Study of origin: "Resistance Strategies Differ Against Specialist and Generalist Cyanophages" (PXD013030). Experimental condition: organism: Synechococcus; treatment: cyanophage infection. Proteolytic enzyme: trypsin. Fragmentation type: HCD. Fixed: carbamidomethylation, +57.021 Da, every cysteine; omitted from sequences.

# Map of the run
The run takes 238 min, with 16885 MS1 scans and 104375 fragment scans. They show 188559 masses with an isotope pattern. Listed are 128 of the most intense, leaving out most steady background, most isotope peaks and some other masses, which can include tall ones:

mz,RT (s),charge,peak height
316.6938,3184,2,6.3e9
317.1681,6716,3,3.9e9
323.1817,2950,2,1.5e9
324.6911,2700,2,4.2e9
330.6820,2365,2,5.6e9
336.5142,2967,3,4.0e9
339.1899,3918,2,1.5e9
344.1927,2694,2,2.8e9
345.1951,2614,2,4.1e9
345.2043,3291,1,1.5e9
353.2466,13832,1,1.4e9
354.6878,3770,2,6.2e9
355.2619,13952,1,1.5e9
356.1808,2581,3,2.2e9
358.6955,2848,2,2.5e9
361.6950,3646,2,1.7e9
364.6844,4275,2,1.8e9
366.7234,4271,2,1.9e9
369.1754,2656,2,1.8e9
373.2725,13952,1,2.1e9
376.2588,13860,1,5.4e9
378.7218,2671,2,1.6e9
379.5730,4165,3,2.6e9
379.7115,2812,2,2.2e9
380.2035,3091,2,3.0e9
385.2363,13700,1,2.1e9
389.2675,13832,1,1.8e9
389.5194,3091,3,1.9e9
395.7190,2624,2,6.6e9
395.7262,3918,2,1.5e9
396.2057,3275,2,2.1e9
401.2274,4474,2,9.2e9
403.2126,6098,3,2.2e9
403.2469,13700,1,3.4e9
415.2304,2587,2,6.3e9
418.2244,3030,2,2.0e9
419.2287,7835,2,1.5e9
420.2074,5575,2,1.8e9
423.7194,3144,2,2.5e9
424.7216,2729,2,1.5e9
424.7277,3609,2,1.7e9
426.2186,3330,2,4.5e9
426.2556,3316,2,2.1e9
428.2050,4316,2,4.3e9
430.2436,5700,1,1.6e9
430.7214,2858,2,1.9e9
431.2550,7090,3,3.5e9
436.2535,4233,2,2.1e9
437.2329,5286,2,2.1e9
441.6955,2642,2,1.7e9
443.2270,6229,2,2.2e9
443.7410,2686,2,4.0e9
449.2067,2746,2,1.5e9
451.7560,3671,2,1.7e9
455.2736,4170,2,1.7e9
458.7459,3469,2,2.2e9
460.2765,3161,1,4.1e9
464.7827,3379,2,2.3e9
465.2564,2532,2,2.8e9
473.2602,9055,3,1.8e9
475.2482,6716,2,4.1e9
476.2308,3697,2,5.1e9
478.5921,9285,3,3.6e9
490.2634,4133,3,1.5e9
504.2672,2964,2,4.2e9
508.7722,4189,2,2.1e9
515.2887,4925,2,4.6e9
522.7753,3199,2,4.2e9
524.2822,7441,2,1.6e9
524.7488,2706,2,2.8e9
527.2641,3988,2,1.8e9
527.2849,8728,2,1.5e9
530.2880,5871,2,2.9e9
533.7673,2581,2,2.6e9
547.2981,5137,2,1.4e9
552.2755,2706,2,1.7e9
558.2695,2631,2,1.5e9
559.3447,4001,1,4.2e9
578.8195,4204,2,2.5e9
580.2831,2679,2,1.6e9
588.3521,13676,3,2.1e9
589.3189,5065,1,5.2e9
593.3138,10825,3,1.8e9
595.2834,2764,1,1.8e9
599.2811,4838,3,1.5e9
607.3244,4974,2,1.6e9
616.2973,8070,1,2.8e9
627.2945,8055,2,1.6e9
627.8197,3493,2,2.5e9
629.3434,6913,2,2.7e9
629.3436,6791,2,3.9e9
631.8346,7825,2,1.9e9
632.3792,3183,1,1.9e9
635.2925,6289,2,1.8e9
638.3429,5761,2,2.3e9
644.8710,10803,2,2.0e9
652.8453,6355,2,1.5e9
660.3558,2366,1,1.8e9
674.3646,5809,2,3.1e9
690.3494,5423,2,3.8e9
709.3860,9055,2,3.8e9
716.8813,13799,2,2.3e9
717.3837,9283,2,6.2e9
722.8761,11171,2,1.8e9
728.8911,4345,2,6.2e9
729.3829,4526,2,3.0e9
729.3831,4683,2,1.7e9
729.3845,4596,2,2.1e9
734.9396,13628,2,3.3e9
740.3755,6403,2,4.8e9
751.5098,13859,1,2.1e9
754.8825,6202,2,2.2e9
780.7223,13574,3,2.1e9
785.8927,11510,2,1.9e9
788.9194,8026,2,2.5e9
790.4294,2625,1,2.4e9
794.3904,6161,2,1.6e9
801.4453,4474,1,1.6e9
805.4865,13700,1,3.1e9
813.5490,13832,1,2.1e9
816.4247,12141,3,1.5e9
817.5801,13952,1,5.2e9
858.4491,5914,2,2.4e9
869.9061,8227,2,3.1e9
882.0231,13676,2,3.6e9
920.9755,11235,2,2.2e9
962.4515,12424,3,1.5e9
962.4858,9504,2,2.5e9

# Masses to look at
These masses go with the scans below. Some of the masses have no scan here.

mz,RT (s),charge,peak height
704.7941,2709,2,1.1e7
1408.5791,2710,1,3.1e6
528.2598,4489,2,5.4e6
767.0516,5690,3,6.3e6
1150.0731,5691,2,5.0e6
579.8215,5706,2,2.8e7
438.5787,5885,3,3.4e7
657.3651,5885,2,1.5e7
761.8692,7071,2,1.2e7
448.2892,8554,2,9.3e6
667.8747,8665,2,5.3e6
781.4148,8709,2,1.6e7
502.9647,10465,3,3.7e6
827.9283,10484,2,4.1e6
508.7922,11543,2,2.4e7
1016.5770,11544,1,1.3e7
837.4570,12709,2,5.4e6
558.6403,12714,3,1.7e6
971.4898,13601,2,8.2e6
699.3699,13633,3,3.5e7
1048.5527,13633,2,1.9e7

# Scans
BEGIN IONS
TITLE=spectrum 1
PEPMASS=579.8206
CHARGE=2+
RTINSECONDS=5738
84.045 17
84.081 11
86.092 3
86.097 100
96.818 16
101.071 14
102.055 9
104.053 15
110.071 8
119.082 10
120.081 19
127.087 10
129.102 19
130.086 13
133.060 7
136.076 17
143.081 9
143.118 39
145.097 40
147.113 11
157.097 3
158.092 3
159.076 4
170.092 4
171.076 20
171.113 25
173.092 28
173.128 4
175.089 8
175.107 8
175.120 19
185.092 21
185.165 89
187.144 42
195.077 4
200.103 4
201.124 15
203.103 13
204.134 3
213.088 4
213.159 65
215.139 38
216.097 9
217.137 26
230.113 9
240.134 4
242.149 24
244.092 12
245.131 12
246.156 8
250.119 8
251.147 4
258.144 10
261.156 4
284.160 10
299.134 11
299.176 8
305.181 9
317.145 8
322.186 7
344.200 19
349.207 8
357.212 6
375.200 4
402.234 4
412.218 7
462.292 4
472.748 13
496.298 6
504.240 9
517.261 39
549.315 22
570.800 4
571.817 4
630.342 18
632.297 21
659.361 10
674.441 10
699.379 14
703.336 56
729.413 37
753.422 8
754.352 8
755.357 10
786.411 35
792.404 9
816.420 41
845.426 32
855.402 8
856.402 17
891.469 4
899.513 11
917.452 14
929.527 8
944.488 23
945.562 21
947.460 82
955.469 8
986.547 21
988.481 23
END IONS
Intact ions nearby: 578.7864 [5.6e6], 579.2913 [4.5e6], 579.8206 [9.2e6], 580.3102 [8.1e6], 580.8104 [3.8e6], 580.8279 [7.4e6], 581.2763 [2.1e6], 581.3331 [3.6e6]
Call: TLVGEYAIHR (prob. 0.85)
Marked peaks:
86.097 → imm. L/I
187.144 → a(2)
215.139 → b(2)
845.426 → y(7)
944.488 → y(8)
175.120 → y(1)
136.076 → imm. Y
84.045 → imm. E-H2O
472.748 → y(8)++
659.361 → y(5)
102.055 → imm. E
110.071 → imm. H
496.298 → y(4)
158.092 → y(1)-NH3
Likely co-fragmented peptide: VIMLAQEEAR, 2+, precursor 580.31. Ions: b(2) 213.159, y(2) 246.156, b(3) 344.200, y(3) 375.200, y(4) 504.240, y(5) 632.297, y(6) 703.336, y(7) 816.420, y(8) 947.460

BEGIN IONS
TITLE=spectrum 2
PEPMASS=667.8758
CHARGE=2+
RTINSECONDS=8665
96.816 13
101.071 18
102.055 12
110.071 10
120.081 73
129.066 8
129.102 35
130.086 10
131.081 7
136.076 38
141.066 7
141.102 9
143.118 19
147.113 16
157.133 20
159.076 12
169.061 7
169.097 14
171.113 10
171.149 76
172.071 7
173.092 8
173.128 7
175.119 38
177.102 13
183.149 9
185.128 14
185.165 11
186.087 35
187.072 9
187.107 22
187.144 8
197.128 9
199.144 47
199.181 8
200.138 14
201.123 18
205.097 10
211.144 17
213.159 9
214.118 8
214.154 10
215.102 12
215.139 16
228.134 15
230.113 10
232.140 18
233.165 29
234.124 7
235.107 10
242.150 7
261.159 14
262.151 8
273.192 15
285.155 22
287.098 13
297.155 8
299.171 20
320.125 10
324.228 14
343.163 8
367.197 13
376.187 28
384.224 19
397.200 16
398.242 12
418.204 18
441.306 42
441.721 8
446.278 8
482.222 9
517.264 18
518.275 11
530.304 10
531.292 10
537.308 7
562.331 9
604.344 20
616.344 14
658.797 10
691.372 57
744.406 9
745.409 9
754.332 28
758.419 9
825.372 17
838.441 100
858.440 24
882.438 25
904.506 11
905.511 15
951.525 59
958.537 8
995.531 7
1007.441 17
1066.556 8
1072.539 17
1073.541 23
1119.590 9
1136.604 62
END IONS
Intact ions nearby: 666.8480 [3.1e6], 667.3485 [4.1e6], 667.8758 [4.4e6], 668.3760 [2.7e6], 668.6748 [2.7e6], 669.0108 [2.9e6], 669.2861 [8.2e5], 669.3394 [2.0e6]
Call: VVGQLFSSAALSR (prob. 0.99)
Marked peaks:
838.441 → y(8)
171.149 → a(2)
120.081 → imm. F
1136.604 → y(11)
951.525 → y(9)
691.372 → y(7)
199.144 → b(2)
175.119 → y(1)
285.155 → internal VGQ
299.171 → internal GQL
604.344 → y(6)
384.224 → b(4)
101.071 → imm. Q
367.197 → b(4)-NH3
398.242 → internal VGQL
230.113 → internal SAA
531.292 → y(10)-H2O++
262.151 → y(2)

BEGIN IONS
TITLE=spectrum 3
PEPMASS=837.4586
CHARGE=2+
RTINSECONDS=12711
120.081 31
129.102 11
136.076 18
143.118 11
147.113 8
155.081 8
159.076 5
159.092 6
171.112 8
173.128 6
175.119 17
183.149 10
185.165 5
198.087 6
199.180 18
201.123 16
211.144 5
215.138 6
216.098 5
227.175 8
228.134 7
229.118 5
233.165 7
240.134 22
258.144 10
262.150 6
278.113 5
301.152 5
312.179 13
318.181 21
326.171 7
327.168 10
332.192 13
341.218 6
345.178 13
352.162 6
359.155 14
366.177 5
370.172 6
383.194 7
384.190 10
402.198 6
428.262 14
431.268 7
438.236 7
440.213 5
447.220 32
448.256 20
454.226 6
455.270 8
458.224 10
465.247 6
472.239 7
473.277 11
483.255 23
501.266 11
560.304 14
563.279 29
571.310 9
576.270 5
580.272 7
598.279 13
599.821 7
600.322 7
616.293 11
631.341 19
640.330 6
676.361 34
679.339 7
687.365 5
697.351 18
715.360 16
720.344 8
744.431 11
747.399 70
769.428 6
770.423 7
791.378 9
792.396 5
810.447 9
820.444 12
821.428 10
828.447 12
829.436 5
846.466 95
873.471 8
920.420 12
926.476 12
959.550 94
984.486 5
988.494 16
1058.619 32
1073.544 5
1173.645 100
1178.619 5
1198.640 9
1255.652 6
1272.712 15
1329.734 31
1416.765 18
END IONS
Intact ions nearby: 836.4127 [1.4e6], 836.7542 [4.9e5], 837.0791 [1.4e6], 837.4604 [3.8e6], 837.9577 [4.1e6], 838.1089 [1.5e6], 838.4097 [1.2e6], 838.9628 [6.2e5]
Call: GSLSGVDVIVAIDSVSR (prob. 0.99)
Marked peaks:
1173.645 → y(11)
846.466 → y(8)
959.550 → y(9)
747.399 → y(7)
676.361 → y(6)
1058.619 → y(10)
1329.734 → y(13)
563.279 → y(5)
483.255 → b(6)-H2O
240.134 → b(3)-H2O
697.351 → b(8)-H2O
1416.765 → y(14)
175.119 → y(1)
201.123 → internal SL
715.360 → b(8)
1272.712 → y(12)
359.155 → internal SGVD
598.279 → b(7)-H2O
345.178 → b(4)
828.447 → b(9)
616.293 → b(7)
143.118 → internal VA-CO
501.266 → b(6)
258.144 → b(3)
384.190 → b(5)-H2O
327.168 → b(4)-H2O
171.112 → internal VA
173.128 → internal SL-CO
262.150 → y(2)
402.198 → b(5)
229.118 → internal ID
829.436 → y(8)-NH3
687.365 → a(8)

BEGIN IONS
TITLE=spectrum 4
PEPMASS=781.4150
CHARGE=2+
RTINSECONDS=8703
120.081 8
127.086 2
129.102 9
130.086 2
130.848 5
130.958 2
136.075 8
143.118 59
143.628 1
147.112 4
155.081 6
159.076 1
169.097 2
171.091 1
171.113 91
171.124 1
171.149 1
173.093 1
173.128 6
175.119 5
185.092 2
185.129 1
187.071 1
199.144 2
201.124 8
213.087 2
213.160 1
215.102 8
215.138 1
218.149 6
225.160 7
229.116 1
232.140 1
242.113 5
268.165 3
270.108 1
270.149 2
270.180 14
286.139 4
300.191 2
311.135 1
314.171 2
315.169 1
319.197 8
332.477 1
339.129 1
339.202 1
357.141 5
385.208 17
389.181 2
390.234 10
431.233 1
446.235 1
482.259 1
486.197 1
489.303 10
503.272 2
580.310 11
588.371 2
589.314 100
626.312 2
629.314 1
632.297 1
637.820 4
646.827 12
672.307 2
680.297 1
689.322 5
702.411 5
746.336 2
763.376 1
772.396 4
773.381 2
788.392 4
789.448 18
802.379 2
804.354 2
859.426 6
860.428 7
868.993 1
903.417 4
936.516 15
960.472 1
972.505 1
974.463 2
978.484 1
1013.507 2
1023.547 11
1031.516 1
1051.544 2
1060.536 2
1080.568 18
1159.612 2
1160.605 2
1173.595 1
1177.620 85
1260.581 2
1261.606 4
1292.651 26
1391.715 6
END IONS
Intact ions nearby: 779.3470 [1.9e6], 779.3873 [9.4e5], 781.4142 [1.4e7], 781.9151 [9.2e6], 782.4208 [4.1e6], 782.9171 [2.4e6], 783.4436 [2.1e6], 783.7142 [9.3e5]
Call: AVVDPGSFSNVVATAK (prob. 0.99)
Marked peaks:
589.314 → y(12)++
171.113 → b(2)
1177.620 → y(12)
143.118 → a(2)
1292.651 → y(13)
789.448 → y(8)
1080.568 → y(11)
385.208 → b(4)
936.516 → y(9)
270.180 → b(3)
646.827 → y(13)++
580.310 → y(12)-H2O++
1023.547 → y(10)
390.234 → y(4)
489.303 → y(5)
129.102 → y(1)-H2O
201.124 → y(2)-NH3
215.102 → internal VD
319.197 → y(3)
120.081 → imm. F
1391.715 → y(14)
218.149 → y(2)
155.081 → internal PG
702.411 → y(7)
357.141 → internal DPGS
242.113 → internal PGS
637.820 → y(13)-H2O++
147.112 → y(1)
389.181 → internal PGSF
773.381 → b(8)
314.171 → internal VVD
213.087 → internal DP
588.371 → y(6)
1160.605 → y(12)-NH3
503.272 → y(10)-H2O++
185.092 → internal DP-CO
974.463 → b(10)
1159.612 → y(12)-H2O
130.086 → y(1)-NH3
127.086 → internal PG-CO
199.144 → internal VV
626.312 → b(7)
270.108 → internal DPG
482.259 → b(5)
173.093 → internal AT
171.149 → internal VV-CO

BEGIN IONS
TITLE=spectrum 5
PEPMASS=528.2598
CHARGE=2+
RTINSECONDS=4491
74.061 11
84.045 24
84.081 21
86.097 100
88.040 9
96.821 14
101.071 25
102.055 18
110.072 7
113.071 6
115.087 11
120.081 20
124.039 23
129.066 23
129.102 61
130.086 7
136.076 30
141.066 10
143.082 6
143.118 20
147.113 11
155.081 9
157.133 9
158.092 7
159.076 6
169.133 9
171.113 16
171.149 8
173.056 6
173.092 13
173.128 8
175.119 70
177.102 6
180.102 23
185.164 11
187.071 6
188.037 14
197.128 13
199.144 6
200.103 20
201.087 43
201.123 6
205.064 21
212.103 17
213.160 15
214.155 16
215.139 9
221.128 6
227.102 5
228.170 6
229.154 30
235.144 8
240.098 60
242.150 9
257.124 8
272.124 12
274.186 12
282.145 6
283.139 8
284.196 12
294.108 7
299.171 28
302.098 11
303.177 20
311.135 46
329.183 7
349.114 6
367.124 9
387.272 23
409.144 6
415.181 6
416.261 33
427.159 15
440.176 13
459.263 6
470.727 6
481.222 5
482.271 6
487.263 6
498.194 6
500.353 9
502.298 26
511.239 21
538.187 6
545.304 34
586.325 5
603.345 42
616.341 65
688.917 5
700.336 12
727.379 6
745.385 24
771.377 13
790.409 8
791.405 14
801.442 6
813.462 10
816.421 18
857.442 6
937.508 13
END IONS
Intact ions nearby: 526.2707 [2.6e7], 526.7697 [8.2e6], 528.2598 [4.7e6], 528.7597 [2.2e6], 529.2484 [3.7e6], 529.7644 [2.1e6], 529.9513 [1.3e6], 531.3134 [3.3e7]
Call: [Gln->pyro-Glu]-QQAEAELQR (prob. 0.99)
Marked peaks:
86.097 → imm. L/I
175.119 → y(1)
616.341 → y(5)
240.098 → b(2)
311.135 → b(3)
545.304 → y(4)
416.261 → y(3)
101.071 → imm. Q
745.385 → y(6)
84.045 → a(1)
303.177 → y(2)
102.055 → imm. E
816.421 → y(7)
212.103 → a(2)
440.176 → b(4)
272.124 → internal AEA
283.139 → a(3)
294.108 → b(3)-NH3
158.092 → y(1)-NH3
727.379 → y(6)-H2O

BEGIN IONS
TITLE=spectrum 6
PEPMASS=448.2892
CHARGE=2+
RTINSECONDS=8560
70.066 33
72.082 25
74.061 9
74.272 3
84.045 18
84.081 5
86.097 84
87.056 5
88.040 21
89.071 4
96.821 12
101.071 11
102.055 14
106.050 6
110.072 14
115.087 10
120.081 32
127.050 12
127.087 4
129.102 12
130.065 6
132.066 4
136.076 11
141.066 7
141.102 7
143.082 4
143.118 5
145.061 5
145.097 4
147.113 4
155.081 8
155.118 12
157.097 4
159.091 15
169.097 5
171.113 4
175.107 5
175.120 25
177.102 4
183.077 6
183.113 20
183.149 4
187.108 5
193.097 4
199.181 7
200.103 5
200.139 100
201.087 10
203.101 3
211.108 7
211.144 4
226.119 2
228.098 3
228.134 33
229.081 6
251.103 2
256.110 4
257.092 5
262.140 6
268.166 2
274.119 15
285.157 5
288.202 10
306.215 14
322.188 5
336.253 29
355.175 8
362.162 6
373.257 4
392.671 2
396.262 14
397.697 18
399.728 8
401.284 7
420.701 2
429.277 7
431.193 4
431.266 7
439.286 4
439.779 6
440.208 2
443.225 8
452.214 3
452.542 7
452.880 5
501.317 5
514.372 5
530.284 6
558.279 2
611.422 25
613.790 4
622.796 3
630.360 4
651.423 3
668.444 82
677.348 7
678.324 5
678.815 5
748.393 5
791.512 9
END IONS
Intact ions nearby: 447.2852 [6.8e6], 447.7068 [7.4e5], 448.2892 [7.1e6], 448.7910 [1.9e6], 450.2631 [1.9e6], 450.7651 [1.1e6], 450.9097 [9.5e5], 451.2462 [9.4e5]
Call: NLGPLLLR (prob. 0.99)
Marked peaks:
200.139 → a(2)
86.097 → imm. L/I
668.444 → y(6)
70.066 → imm. P
228.134 → b(2)
611.422 → y(5)
175.120 → y(1)
306.215 → y(5)++
288.202 → y(2)
155.081 → internal GP
401.284 → y(3)
211.108 → b(2)-NH3
439.779 → precursor-NH3++
285.157 → b(3)
87.056 → a(1)
514.372 → y(4)
143.118 → internal LG-CO
171.113 → internal LG
439.286 → precursor-H2O++
183.149 → internal PL-CO
127.087 → internal GP-CO
211.144 → internal PL
651.423 → y(6)-NH3
268.166 → internal LGP

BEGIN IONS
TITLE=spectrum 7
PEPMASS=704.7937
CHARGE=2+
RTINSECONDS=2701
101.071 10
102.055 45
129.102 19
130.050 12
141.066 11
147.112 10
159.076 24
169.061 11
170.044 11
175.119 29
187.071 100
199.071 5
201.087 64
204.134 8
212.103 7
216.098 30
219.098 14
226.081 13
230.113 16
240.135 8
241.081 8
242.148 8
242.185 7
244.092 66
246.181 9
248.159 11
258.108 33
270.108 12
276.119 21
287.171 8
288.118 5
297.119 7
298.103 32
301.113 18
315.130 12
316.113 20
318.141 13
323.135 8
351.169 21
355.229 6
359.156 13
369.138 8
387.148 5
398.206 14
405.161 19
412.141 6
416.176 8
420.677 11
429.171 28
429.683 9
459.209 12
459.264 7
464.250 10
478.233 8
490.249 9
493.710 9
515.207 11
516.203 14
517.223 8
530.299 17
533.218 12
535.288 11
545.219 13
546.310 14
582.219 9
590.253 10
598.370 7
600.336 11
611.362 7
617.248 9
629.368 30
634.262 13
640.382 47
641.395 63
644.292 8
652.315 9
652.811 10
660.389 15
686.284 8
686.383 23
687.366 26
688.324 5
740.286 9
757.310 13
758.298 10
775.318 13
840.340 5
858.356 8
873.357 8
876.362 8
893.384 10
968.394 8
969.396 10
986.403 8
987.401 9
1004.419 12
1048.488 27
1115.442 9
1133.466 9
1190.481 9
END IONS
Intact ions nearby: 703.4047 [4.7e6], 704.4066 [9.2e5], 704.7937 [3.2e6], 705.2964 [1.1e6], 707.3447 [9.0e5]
Call: NEGQSTGTTQEGEA (prob. 0.99)
Marked peaks:
244.092 → b(2)
201.087 → y(2)-H2O
102.055 → imm. E
258.108 → y(3)-H2O
298.103 → internal EGE-H2O
216.098 → a(2)
429.171 → b(4)
276.119 → y(3)
316.113 → internal EGE
405.161 → y(4)
301.113 → b(3)
516.203 → b(5)
219.098 → y(2)
634.262 → y(6)
359.156 → internal TQE
775.318 → b(8)
226.081 → b(2)-H2O
757.310 → b(8)-H2O
1004.419 → b(10)
533.218 → y(5)
315.130 → internal EGQ
515.207 → y(5)-H2O
893.384 → y(9)
101.071 → imm. Q
758.298 → b(8)-NH3
617.248 → b(6)
1133.466 → b(11)
987.401 → b(10)-NH3
1190.481 → b(12)
1115.442 → b(11)-H2O
858.356 → b(9)-H2O
876.362 → b(9)
986.403 → b(10)-H2O
416.176 → internal TQEG
297.119 → internal EGQ-H2O
412.141 → b(4)-NH3
387.148 → y(4)-H2O

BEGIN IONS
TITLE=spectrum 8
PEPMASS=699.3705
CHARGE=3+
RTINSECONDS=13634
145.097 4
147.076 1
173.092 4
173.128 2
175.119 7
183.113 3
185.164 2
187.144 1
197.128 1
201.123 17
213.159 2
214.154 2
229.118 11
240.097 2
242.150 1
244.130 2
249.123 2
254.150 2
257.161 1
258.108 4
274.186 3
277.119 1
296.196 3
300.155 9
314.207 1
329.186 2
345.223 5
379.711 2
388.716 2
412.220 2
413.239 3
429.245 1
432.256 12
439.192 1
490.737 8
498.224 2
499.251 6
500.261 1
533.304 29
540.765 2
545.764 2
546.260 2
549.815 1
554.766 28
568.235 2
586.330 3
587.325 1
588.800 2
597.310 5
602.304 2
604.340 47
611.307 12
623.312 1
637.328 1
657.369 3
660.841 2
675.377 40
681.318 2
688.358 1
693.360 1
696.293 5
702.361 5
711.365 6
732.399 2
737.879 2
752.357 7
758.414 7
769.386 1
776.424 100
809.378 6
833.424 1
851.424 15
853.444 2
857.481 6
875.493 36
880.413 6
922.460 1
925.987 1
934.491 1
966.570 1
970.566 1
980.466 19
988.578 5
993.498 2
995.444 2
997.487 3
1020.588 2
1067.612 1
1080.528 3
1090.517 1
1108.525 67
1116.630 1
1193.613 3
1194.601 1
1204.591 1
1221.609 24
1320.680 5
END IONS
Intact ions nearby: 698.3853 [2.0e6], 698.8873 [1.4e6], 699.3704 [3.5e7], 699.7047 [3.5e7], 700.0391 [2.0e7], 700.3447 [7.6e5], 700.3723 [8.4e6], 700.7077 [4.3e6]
Call: DLAISHDVEQIVTAATSAVR (prob. 0.99)
Marked peaks:
776.424 → y(8)
1108.525 → b(10)
604.340 → y(6)
675.377 → y(7)
875.493 → y(9)
533.304 → y(5)
554.766 → b(10)++
1221.609 → b(11)
980.466 → b(9)
201.123 → a(2)
851.424 → b(8)
432.256 → y(4)
611.307 → b(11)++
229.118 → b(2)
300.155 → b(3)
490.737 → b(9)++
752.357 → b(7)
175.119 → y(1)
758.414 → y(8)-H2O
711.365 → b(13)++
857.481 → y(9)-H2O
1320.680 → b(12)
345.223 → y(3)
988.578 → y(10)
702.361 → b(13)-H2O++
173.092 → internal TA
258.108 → internal EQ
145.097 → internal TA-CO
296.196 → internal IVT-H2O
274.186 → y(2)
1080.528 → a(10)
413.239 → b(4)
586.330 → y(6)-H2O
657.369 → y(7)-H2O
1193.613 → a(11)
240.097 → internal EQ-H2O
737.879 → b(14)-H2O++
379.711 → y(8)-H2O++
185.164 → internal IV-CO
546.260 → b(10)-H2O++ isotope
660.841 → b(12)++
329.186 → y(7)-H2O++
214.154 → internal QI-CO
602.304 → b(11)-H2O++
545.764 → b(10)-H2O++
213.159 → internal IV
388.716 → y(8)++
244.130 → internal TAA
637.328 → b(6)
1090.517 → b(10)-H2O
429.245 → y(9)-H2O++
1116.630 → y(11)
439.192 → internal SHDV
1204.591 → b(11)-NH3
549.815 → y(11)-H2O++
693.360 → precursor-H2O+++
242.150 → internal QI
257.161 → y(2)-NH3
314.207 → internal IVT
925.987 → y(18)-NH3++
970.566 → y(10)-H2O
934.491 → y(18)++

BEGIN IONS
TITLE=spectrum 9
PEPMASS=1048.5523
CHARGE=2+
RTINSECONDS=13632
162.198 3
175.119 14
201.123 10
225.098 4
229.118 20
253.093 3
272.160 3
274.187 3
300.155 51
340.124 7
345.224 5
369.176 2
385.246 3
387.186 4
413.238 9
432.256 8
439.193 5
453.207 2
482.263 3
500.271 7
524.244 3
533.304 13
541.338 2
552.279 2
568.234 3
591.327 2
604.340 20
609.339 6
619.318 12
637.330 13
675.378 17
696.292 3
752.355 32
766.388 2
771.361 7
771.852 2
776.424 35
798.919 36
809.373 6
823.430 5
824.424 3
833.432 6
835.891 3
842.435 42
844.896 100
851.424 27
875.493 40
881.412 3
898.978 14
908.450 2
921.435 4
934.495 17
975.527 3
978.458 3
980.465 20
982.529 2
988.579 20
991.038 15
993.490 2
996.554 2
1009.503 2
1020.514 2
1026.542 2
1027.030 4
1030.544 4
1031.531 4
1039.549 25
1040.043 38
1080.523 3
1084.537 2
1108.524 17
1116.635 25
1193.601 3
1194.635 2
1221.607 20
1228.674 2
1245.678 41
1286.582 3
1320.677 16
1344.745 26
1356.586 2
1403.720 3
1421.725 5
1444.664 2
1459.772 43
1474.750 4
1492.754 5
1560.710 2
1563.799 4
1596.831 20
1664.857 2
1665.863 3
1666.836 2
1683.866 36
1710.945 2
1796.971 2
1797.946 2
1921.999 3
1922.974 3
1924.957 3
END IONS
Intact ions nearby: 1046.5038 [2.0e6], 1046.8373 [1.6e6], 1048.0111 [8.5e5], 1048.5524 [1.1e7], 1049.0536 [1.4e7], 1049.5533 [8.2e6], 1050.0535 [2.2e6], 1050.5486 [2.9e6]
Same neutral mass as scan 8, in a different charge state and at about the same time. Shared peaks include scan 8's y(5), y(6), y(7), y(8), y(9), y(10), y(11) and y(18)++.
Call: DLAISHDVEQIVTAATSAVR (prob. 0.99)
Marked peaks:
300.155 → b(3)
1459.772 → y(14)
842.435 → y(16)++
1245.678 → y(12)
875.493 → y(9)
1040.043 → precursor-NH3++
1683.866 → y(16)
798.919 → y(15)++
776.424 → y(8)
752.355 → b(7)
851.424 → b(8)
1344.745 → y(13)
1116.635 → y(11)
1039.549 → precursor-H2O++
604.340 → y(6)
988.579 → y(10)
980.465 → b(9)
1221.607 → b(11)
229.118 → b(2)
1596.831 → y(15)
934.495 → y(18)++
675.378 → y(7)
1108.524 → b(10)
1320.677 → b(12)
991.038 → y(19)++
175.119 → y(1)
898.978 → y(17)++
533.304 → y(5)
637.330 → b(6)
619.318 → b(6)-H2O
201.123 → a(2)
413.238 → b(4)
432.256 → y(4)
500.271 → b(5)
340.124 → internal SHD
609.339 → a(6)
833.432 → y(16)-H2O++
823.430 → a(8)
439.193 → internal SHDV
1492.754 → b(14)
1421.725 → b(13)
345.224 → y(3)
1474.750 → b(14)-H2O
1563.799 → b(15)
225.098 → internal SH
1403.720 → b(13)-H2O
1665.863 → y(16)-H2O
385.246 → a(4)
274.187 → y(2)
253.093 → internal HD
1921.999 → b(19)
272.160 → a(3)
482.263 → b(5)-H2O
1080.523 → a(10)
1664.857 → b(16)
453.207 → internal ISHD
982.529 → y(19)-NH3++
1666.836 → y(16)-NH3

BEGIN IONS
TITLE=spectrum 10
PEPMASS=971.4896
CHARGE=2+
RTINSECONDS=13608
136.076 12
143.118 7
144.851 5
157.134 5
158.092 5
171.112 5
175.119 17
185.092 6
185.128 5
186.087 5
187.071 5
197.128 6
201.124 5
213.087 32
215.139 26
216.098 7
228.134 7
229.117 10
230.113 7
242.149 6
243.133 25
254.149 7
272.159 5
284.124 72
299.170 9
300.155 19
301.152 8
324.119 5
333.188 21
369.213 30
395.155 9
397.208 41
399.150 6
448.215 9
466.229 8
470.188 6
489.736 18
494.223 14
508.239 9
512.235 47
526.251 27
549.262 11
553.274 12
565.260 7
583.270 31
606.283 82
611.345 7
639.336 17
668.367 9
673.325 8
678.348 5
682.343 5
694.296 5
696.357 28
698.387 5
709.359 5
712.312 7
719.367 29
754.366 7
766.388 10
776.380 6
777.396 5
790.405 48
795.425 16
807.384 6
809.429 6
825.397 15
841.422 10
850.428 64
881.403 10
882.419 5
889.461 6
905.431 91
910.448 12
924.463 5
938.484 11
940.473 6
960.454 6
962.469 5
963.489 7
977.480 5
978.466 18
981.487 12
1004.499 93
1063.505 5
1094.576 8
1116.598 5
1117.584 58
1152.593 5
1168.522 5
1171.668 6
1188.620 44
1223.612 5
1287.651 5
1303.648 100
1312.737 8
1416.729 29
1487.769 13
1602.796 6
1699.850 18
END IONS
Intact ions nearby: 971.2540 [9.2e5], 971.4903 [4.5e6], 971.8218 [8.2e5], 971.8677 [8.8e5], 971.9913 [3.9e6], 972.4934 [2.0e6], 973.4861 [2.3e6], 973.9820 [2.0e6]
Call: LEPDAIDALVDAIGTDSAR (prob. 0.99)
Marked peaks:
1303.648 → y(13)
1004.499 → y(10)
905.431 → y(9)
606.283 → y(6)
284.124 → internal PDA
850.428 → y(17)++
1117.584 → y(11)
790.405 → y(8)
512.235 → internal PDAID
1188.620 → y(12)
397.208 → internal PDAI
213.087 → internal PD
583.270 → internal PDAIDA
1416.729 → y(14)
719.367 → y(7)
526.251 → b(5)
215.139 → a(2)
243.133 → b(2)
333.188 → y(3)
300.155 → internal DAI
1699.850 → y(17)
639.336 → b(6)
175.119 → y(1)
825.397 → b(8)
1487.769 → y(15)
549.262 → y(5)
938.484 → b(9)
841.422 → y(17)-H2O++
229.117 → internal ID
508.239 → b(5)-H2O
448.215 → y(4)
143.118 → internal IG-CO
254.149 → internal IGT-H2O
754.366 → b(7)
1602.796 → y(16)
185.092 → internal PD-CO
807.384 → b(8)-H2O
242.149 → internal AIG
171.112 → internal IG
1223.612 → b(12)
201.124 → internal ID-CO
187.071 → internal DA
185.128 → internal AI
272.159 → internal IGT
158.092 → y(1)-NH3
157.134 → internal AI-CO

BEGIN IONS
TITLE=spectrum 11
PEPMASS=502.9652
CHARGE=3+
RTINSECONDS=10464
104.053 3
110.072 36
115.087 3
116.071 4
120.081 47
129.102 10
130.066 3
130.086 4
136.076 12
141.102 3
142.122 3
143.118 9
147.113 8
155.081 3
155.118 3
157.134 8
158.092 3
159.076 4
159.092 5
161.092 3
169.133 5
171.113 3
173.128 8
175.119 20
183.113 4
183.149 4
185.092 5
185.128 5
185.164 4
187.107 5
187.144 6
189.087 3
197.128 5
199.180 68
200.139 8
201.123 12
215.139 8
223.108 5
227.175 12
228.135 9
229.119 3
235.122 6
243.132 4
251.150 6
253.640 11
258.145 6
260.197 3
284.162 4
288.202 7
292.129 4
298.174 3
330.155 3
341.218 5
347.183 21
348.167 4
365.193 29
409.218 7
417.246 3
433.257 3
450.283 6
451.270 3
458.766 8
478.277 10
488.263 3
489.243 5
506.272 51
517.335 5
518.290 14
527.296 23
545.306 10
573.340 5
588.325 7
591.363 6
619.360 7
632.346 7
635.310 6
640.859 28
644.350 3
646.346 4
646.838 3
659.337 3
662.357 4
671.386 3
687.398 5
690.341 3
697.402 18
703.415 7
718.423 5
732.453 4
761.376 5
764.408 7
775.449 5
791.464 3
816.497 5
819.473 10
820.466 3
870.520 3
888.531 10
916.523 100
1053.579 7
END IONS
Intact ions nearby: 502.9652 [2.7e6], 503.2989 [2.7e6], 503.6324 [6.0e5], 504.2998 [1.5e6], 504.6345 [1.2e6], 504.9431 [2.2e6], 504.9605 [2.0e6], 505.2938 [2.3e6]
Call: LINIHPSLLPSFR (prob. 0.99)
Marked peaks:
916.523 → y(8)
199.180 → a(2)
506.272 → y(4)
120.081 → imm. F
110.072 → imm. H
365.193 → internal NIH
640.859 → y(11)++
527.296 → y(9)++
175.119 → y(1)
697.402 → y(12)++
518.290 → y(9)-H2O++
201.123 → internal SL
227.175 → b(2)
253.640 → y(4)++
819.473 → y(7)
888.531 → b(8)
478.277 → internal INIH
228.135 → internal IN
200.139 → internal IN-CO
173.128 → internal SL-CO
458.766 → y(8)++
1053.579 → y(9)
619.360 → y(5)
409.218 → y(3)
632.346 → y(11)-NH3++
251.150 → internal IH
591.363 → b(5)
775.449 → b(7)
185.092 → internal PS
341.218 → b(3)
489.243 → y(4)-NH3
183.113 → internal SL-H2O
298.174 → internal PSL
870.520 → b(8)-H2O
488.263 → y(4)-H2O
158.092 → y(1)-NH3
671.386 → b(6)-NH3

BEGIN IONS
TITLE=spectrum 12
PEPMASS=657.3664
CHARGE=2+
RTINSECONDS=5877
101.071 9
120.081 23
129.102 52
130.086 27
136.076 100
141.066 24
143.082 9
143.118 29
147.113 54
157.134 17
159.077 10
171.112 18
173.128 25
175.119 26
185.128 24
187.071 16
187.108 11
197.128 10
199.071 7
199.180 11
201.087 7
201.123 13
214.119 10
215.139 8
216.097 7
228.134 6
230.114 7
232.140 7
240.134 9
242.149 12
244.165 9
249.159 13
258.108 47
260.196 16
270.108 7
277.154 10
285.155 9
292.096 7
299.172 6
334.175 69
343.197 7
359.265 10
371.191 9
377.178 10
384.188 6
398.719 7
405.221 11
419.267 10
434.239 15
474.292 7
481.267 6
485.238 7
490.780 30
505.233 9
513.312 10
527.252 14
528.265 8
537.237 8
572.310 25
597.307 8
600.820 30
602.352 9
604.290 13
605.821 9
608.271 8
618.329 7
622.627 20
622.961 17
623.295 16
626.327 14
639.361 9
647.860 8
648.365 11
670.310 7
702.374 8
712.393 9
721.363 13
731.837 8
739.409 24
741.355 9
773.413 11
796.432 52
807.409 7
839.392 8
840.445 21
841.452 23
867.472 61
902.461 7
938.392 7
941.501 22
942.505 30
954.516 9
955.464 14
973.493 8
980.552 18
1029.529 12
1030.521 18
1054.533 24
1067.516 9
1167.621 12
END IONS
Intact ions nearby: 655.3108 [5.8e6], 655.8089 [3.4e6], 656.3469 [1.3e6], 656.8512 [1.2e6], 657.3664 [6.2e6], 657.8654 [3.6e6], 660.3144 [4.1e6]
Call: LGYLAGHQDVIK (prob. 0.99)
Marked peaks:
136.076 → imm. Y
334.175 → b(3)
867.472 → y(8)
147.113 → y(1)
796.432 → y(7)
129.102 → y(1)-H2O
490.780 → y(9)++
600.820 → y(11)++
143.118 → a(2)
130.086 → y(1)-NH3
572.310 → y(10)++
1054.533 → b(10)
739.409 → y(6)
185.128 → internal LA
840.445 → b(8)
980.552 → y(9)
171.112 → b(2)
157.134 → internal LA-CO
260.196 → y(2)
434.239 → y(8)++
955.464 → b(9)
249.159 → internal YL-CO
1167.621 → b(11)
242.149 → internal LAG
648.365 → precursor-H2O++
277.154 → internal YL
359.265 → y(3)
101.071 → imm. Q
602.352 → y(5)
398.719 → y(7)++
474.292 → y(4)

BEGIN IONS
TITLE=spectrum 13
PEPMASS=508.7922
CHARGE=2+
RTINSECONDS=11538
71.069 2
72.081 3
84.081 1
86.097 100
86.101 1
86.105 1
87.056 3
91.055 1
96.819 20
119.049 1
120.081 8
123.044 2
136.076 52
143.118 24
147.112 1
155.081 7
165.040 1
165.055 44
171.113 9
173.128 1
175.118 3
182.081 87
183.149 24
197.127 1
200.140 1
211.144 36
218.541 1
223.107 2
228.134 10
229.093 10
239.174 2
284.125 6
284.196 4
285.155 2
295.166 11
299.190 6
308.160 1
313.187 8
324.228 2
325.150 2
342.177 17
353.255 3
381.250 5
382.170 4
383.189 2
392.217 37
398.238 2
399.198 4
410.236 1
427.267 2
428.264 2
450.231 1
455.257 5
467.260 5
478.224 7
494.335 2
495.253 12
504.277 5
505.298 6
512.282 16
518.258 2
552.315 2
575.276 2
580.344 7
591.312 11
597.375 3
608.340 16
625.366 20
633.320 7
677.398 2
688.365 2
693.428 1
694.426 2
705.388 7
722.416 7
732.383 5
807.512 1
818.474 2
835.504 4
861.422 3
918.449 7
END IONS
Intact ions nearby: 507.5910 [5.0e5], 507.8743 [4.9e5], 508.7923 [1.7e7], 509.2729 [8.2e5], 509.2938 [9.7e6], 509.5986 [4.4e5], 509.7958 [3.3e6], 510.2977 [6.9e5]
Call: GLINNLPLY (prob. 0.99)
Marked peaks:
86.097 → imm. L/I
182.081 → y(1)
136.076 → imm. Y
392.217 → y(3)
211.144 → internal LP
143.118 → a(2)
183.149 → internal LP-CO
625.366 → b(6)
342.177 → internal INN
608.340 → b(6)-NH3
512.282 → b(5)
495.253 → b(5)-NH3
295.166 → y(2)
228.134 → internal IN
229.093 → internal NN
171.113 → b(2)
705.388 → b(7)-NH3
722.416 → b(7)
505.298 → y(4)
455.257 → internal LINN
284.196 → b(3)
835.504 → b(8)
87.056 → imm. N
597.375 → a(6)
694.426 → a(7)
398.238 → b(4)
818.474 → b(8)-NH3
324.228 → internal LPL
200.140 → internal IN-CO
807.512 → a(8)

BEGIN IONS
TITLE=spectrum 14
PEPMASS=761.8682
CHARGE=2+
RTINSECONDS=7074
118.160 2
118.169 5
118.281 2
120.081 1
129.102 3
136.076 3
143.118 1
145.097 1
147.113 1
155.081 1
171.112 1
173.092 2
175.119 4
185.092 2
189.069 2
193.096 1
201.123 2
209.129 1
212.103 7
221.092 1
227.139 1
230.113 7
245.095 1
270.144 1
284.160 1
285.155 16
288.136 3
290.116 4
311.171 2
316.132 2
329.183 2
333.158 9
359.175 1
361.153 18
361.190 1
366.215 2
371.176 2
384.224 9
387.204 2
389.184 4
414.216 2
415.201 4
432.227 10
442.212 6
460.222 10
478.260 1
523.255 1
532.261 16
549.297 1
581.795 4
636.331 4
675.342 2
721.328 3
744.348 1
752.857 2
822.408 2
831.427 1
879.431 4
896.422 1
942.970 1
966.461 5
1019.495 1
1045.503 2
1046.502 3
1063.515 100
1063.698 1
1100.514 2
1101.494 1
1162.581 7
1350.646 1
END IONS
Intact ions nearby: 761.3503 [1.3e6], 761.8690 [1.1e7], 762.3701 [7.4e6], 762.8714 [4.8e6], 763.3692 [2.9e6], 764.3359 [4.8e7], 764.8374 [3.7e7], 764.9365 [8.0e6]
Call: ATGMVPSGWSATTTR (prob. 0.99)
Marked peaks:
1063.515 → y(10)
361.153 → b(4)
532.261 → y(10)++
460.222 → b(5)
432.227 → a(5)
333.158 → a(4)
1162.581 → y(11)
230.113 → b(3)
212.103 → b(3)-H2O
442.212 → b(5)-H2O
966.461 → y(9)
389.184 → internal TGMV
415.201 → internal MVPS
290.116 → internal TGM
581.795 → y(11)++
636.331 → y(6)
879.431 → y(8)
175.119 → y(1)
1046.502 → y(10)-H2O isotope
288.136 → internal GMV
1045.503 → y(10)-H2O
189.069 → internal GM
822.408 → y(7)
173.092 → b(2)
185.092 → internal PS
752.857 → precursor-H2O++
1350.646 → y(13)
523.255 → y(10)-H2O++
284.160 → internal VPS
155.081 → b(2)-H2O
478.260 → y(4)
549.297 → y(5)
145.097 → a(2)

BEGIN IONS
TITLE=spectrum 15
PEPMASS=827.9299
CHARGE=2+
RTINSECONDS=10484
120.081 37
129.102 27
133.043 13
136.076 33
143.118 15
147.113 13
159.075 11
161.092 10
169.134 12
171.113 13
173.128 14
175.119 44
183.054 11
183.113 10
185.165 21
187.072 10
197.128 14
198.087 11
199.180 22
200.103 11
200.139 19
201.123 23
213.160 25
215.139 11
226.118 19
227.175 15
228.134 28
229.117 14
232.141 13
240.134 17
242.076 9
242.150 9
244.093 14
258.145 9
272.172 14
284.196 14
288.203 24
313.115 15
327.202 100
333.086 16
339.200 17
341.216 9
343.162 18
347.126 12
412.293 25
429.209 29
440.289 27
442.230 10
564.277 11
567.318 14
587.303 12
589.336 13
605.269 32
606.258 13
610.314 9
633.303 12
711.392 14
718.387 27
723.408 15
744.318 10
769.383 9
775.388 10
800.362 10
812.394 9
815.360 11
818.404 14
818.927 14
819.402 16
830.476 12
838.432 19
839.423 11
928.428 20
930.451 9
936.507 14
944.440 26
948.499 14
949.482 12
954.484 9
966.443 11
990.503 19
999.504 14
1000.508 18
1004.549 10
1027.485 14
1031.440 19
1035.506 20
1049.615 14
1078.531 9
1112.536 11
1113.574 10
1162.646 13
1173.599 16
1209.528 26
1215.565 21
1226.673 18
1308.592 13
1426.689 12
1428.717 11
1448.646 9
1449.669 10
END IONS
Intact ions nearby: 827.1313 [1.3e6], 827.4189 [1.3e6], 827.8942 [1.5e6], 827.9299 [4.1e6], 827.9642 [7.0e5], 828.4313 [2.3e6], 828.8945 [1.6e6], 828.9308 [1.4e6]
Call: LVNLPSSPQLLDGCAA (prob. 0.55)
Marked peaks:
327.202 → b(3)
440.289 → b(4)
944.440 → y(9)
213.160 → b(2)
412.293 → a(4)
1215.565 → y(12)
185.165 → a(2)
819.402 → precursor-NH3++
1049.615 → b(10)
711.392 → b(7)
936.507 → b(9)
818.927 → precursor-H2O++
133.043 → imm. C(cam)
606.258 → y(6)
161.092 → y(2)

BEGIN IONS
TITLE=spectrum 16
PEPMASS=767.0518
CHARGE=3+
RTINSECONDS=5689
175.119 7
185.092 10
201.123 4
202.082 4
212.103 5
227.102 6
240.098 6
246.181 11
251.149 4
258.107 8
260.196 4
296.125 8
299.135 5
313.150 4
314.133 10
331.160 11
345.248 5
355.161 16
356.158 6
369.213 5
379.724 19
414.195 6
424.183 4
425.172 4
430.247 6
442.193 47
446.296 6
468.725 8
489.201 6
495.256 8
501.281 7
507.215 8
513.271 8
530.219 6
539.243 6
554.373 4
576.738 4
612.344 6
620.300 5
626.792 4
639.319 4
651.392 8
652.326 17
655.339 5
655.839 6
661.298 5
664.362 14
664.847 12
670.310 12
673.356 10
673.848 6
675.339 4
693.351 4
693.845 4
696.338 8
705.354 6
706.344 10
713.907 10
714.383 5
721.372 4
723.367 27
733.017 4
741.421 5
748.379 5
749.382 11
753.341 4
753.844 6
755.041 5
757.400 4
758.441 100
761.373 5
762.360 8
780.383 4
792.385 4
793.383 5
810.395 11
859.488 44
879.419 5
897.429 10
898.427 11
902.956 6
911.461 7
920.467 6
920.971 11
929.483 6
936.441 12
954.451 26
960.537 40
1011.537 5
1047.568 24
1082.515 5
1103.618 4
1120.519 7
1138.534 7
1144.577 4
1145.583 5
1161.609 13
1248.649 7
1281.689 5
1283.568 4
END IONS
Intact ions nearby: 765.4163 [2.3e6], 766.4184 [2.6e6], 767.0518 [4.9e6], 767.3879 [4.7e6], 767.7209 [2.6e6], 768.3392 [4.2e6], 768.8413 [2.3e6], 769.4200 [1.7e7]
Call: SPEQPLASSGPSNSTTPNTTVVK (prob. 0.99)
Marked peaks:
758.441 → y(7)
442.193 → b(4)
859.488 → y(8)
960.537 → y(9)
723.367 → b(7)
954.451 → b(10)
1047.568 → y(10)
379.724 → y(7)++
652.326 → b(6)
355.161 → internal PEQ
1161.609 → y(11)
936.441 → b(10)-H2O
920.971 → y(19)-NH3++
898.427 → b(9) isotope
810.395 → b(8)
246.181 → y(2)
185.092 → b(2)
314.133 → b(3)
897.429 → b(9)
673.356 → y(13)++
706.344 → b(7)-NH3
258.107 → internal EQ
296.125 → b(3)-H2O
1120.519 → b(12)-H2O
1138.534 → b(12)
1248.649 → y(12)
414.195 → a(4)
446.296 → y(4)
430.247 → y(8)++
705.354 → b(7)-H2O
227.102 → internal PE
920.467 → y(19)-H2O++
356.158 → internal GPSN
240.098 → internal EQ-H2O
539.243 → b(5)
929.483 → y(19)++
369.213 → internal PLAS
761.373 → precursor-NH3+++
1145.583 → y(11)-NH3 isotope
212.103 → internal PN
879.419 → b(9)-H2O
345.248 → y(3)
299.135 → internal PSN
1144.577 → y(11)-NH3
424.183 → b(4)-H2O
313.150 → internal TPN
693.351 → y(14)-NH3++
792.385 → b(8)-H2O
201.123 → internal TV
202.082 → internal SN
780.383 → y(16)-NH3++

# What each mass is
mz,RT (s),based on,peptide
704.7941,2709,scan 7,NEGQSTGTTQEGEA
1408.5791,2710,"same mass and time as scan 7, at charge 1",NEGQSTGTTQEGEA
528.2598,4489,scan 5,[Gln->pyro-Glu]-QQAEAELQR
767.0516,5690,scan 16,SPEQPLASSGPSNSTTPNTTVVK
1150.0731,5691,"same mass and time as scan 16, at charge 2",SPEQPLASSGPSNSTTPNTTVVK
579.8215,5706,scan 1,TLVGEYAIHR
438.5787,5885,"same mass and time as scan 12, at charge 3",LGYLAGHQDVIK
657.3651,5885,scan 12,LGYLAGHQDVIK
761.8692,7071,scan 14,ATGMVPSGWSATTTR
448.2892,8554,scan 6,NLGPLLLR
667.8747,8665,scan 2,VVGQLFSSAALSR
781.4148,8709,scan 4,AVVDPGSFSNVVATAK
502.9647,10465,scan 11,LINIHPSLLPSFR
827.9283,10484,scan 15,LVNLPSSPQLLDGCAA (uncertain)
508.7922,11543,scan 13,GLINNLPLY
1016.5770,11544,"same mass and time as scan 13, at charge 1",GLINNLPLY
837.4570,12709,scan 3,GSLSGVDVIVAIDSVSR
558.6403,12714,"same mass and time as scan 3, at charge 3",GSLSGVDVIVAIDSVSR
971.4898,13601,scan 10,LEPDAIDALVDAIGTDSAR
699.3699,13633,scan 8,DLAISHDVEQIVTAATSAVR
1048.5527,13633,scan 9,DLAISHDVEQIVTAATSAVR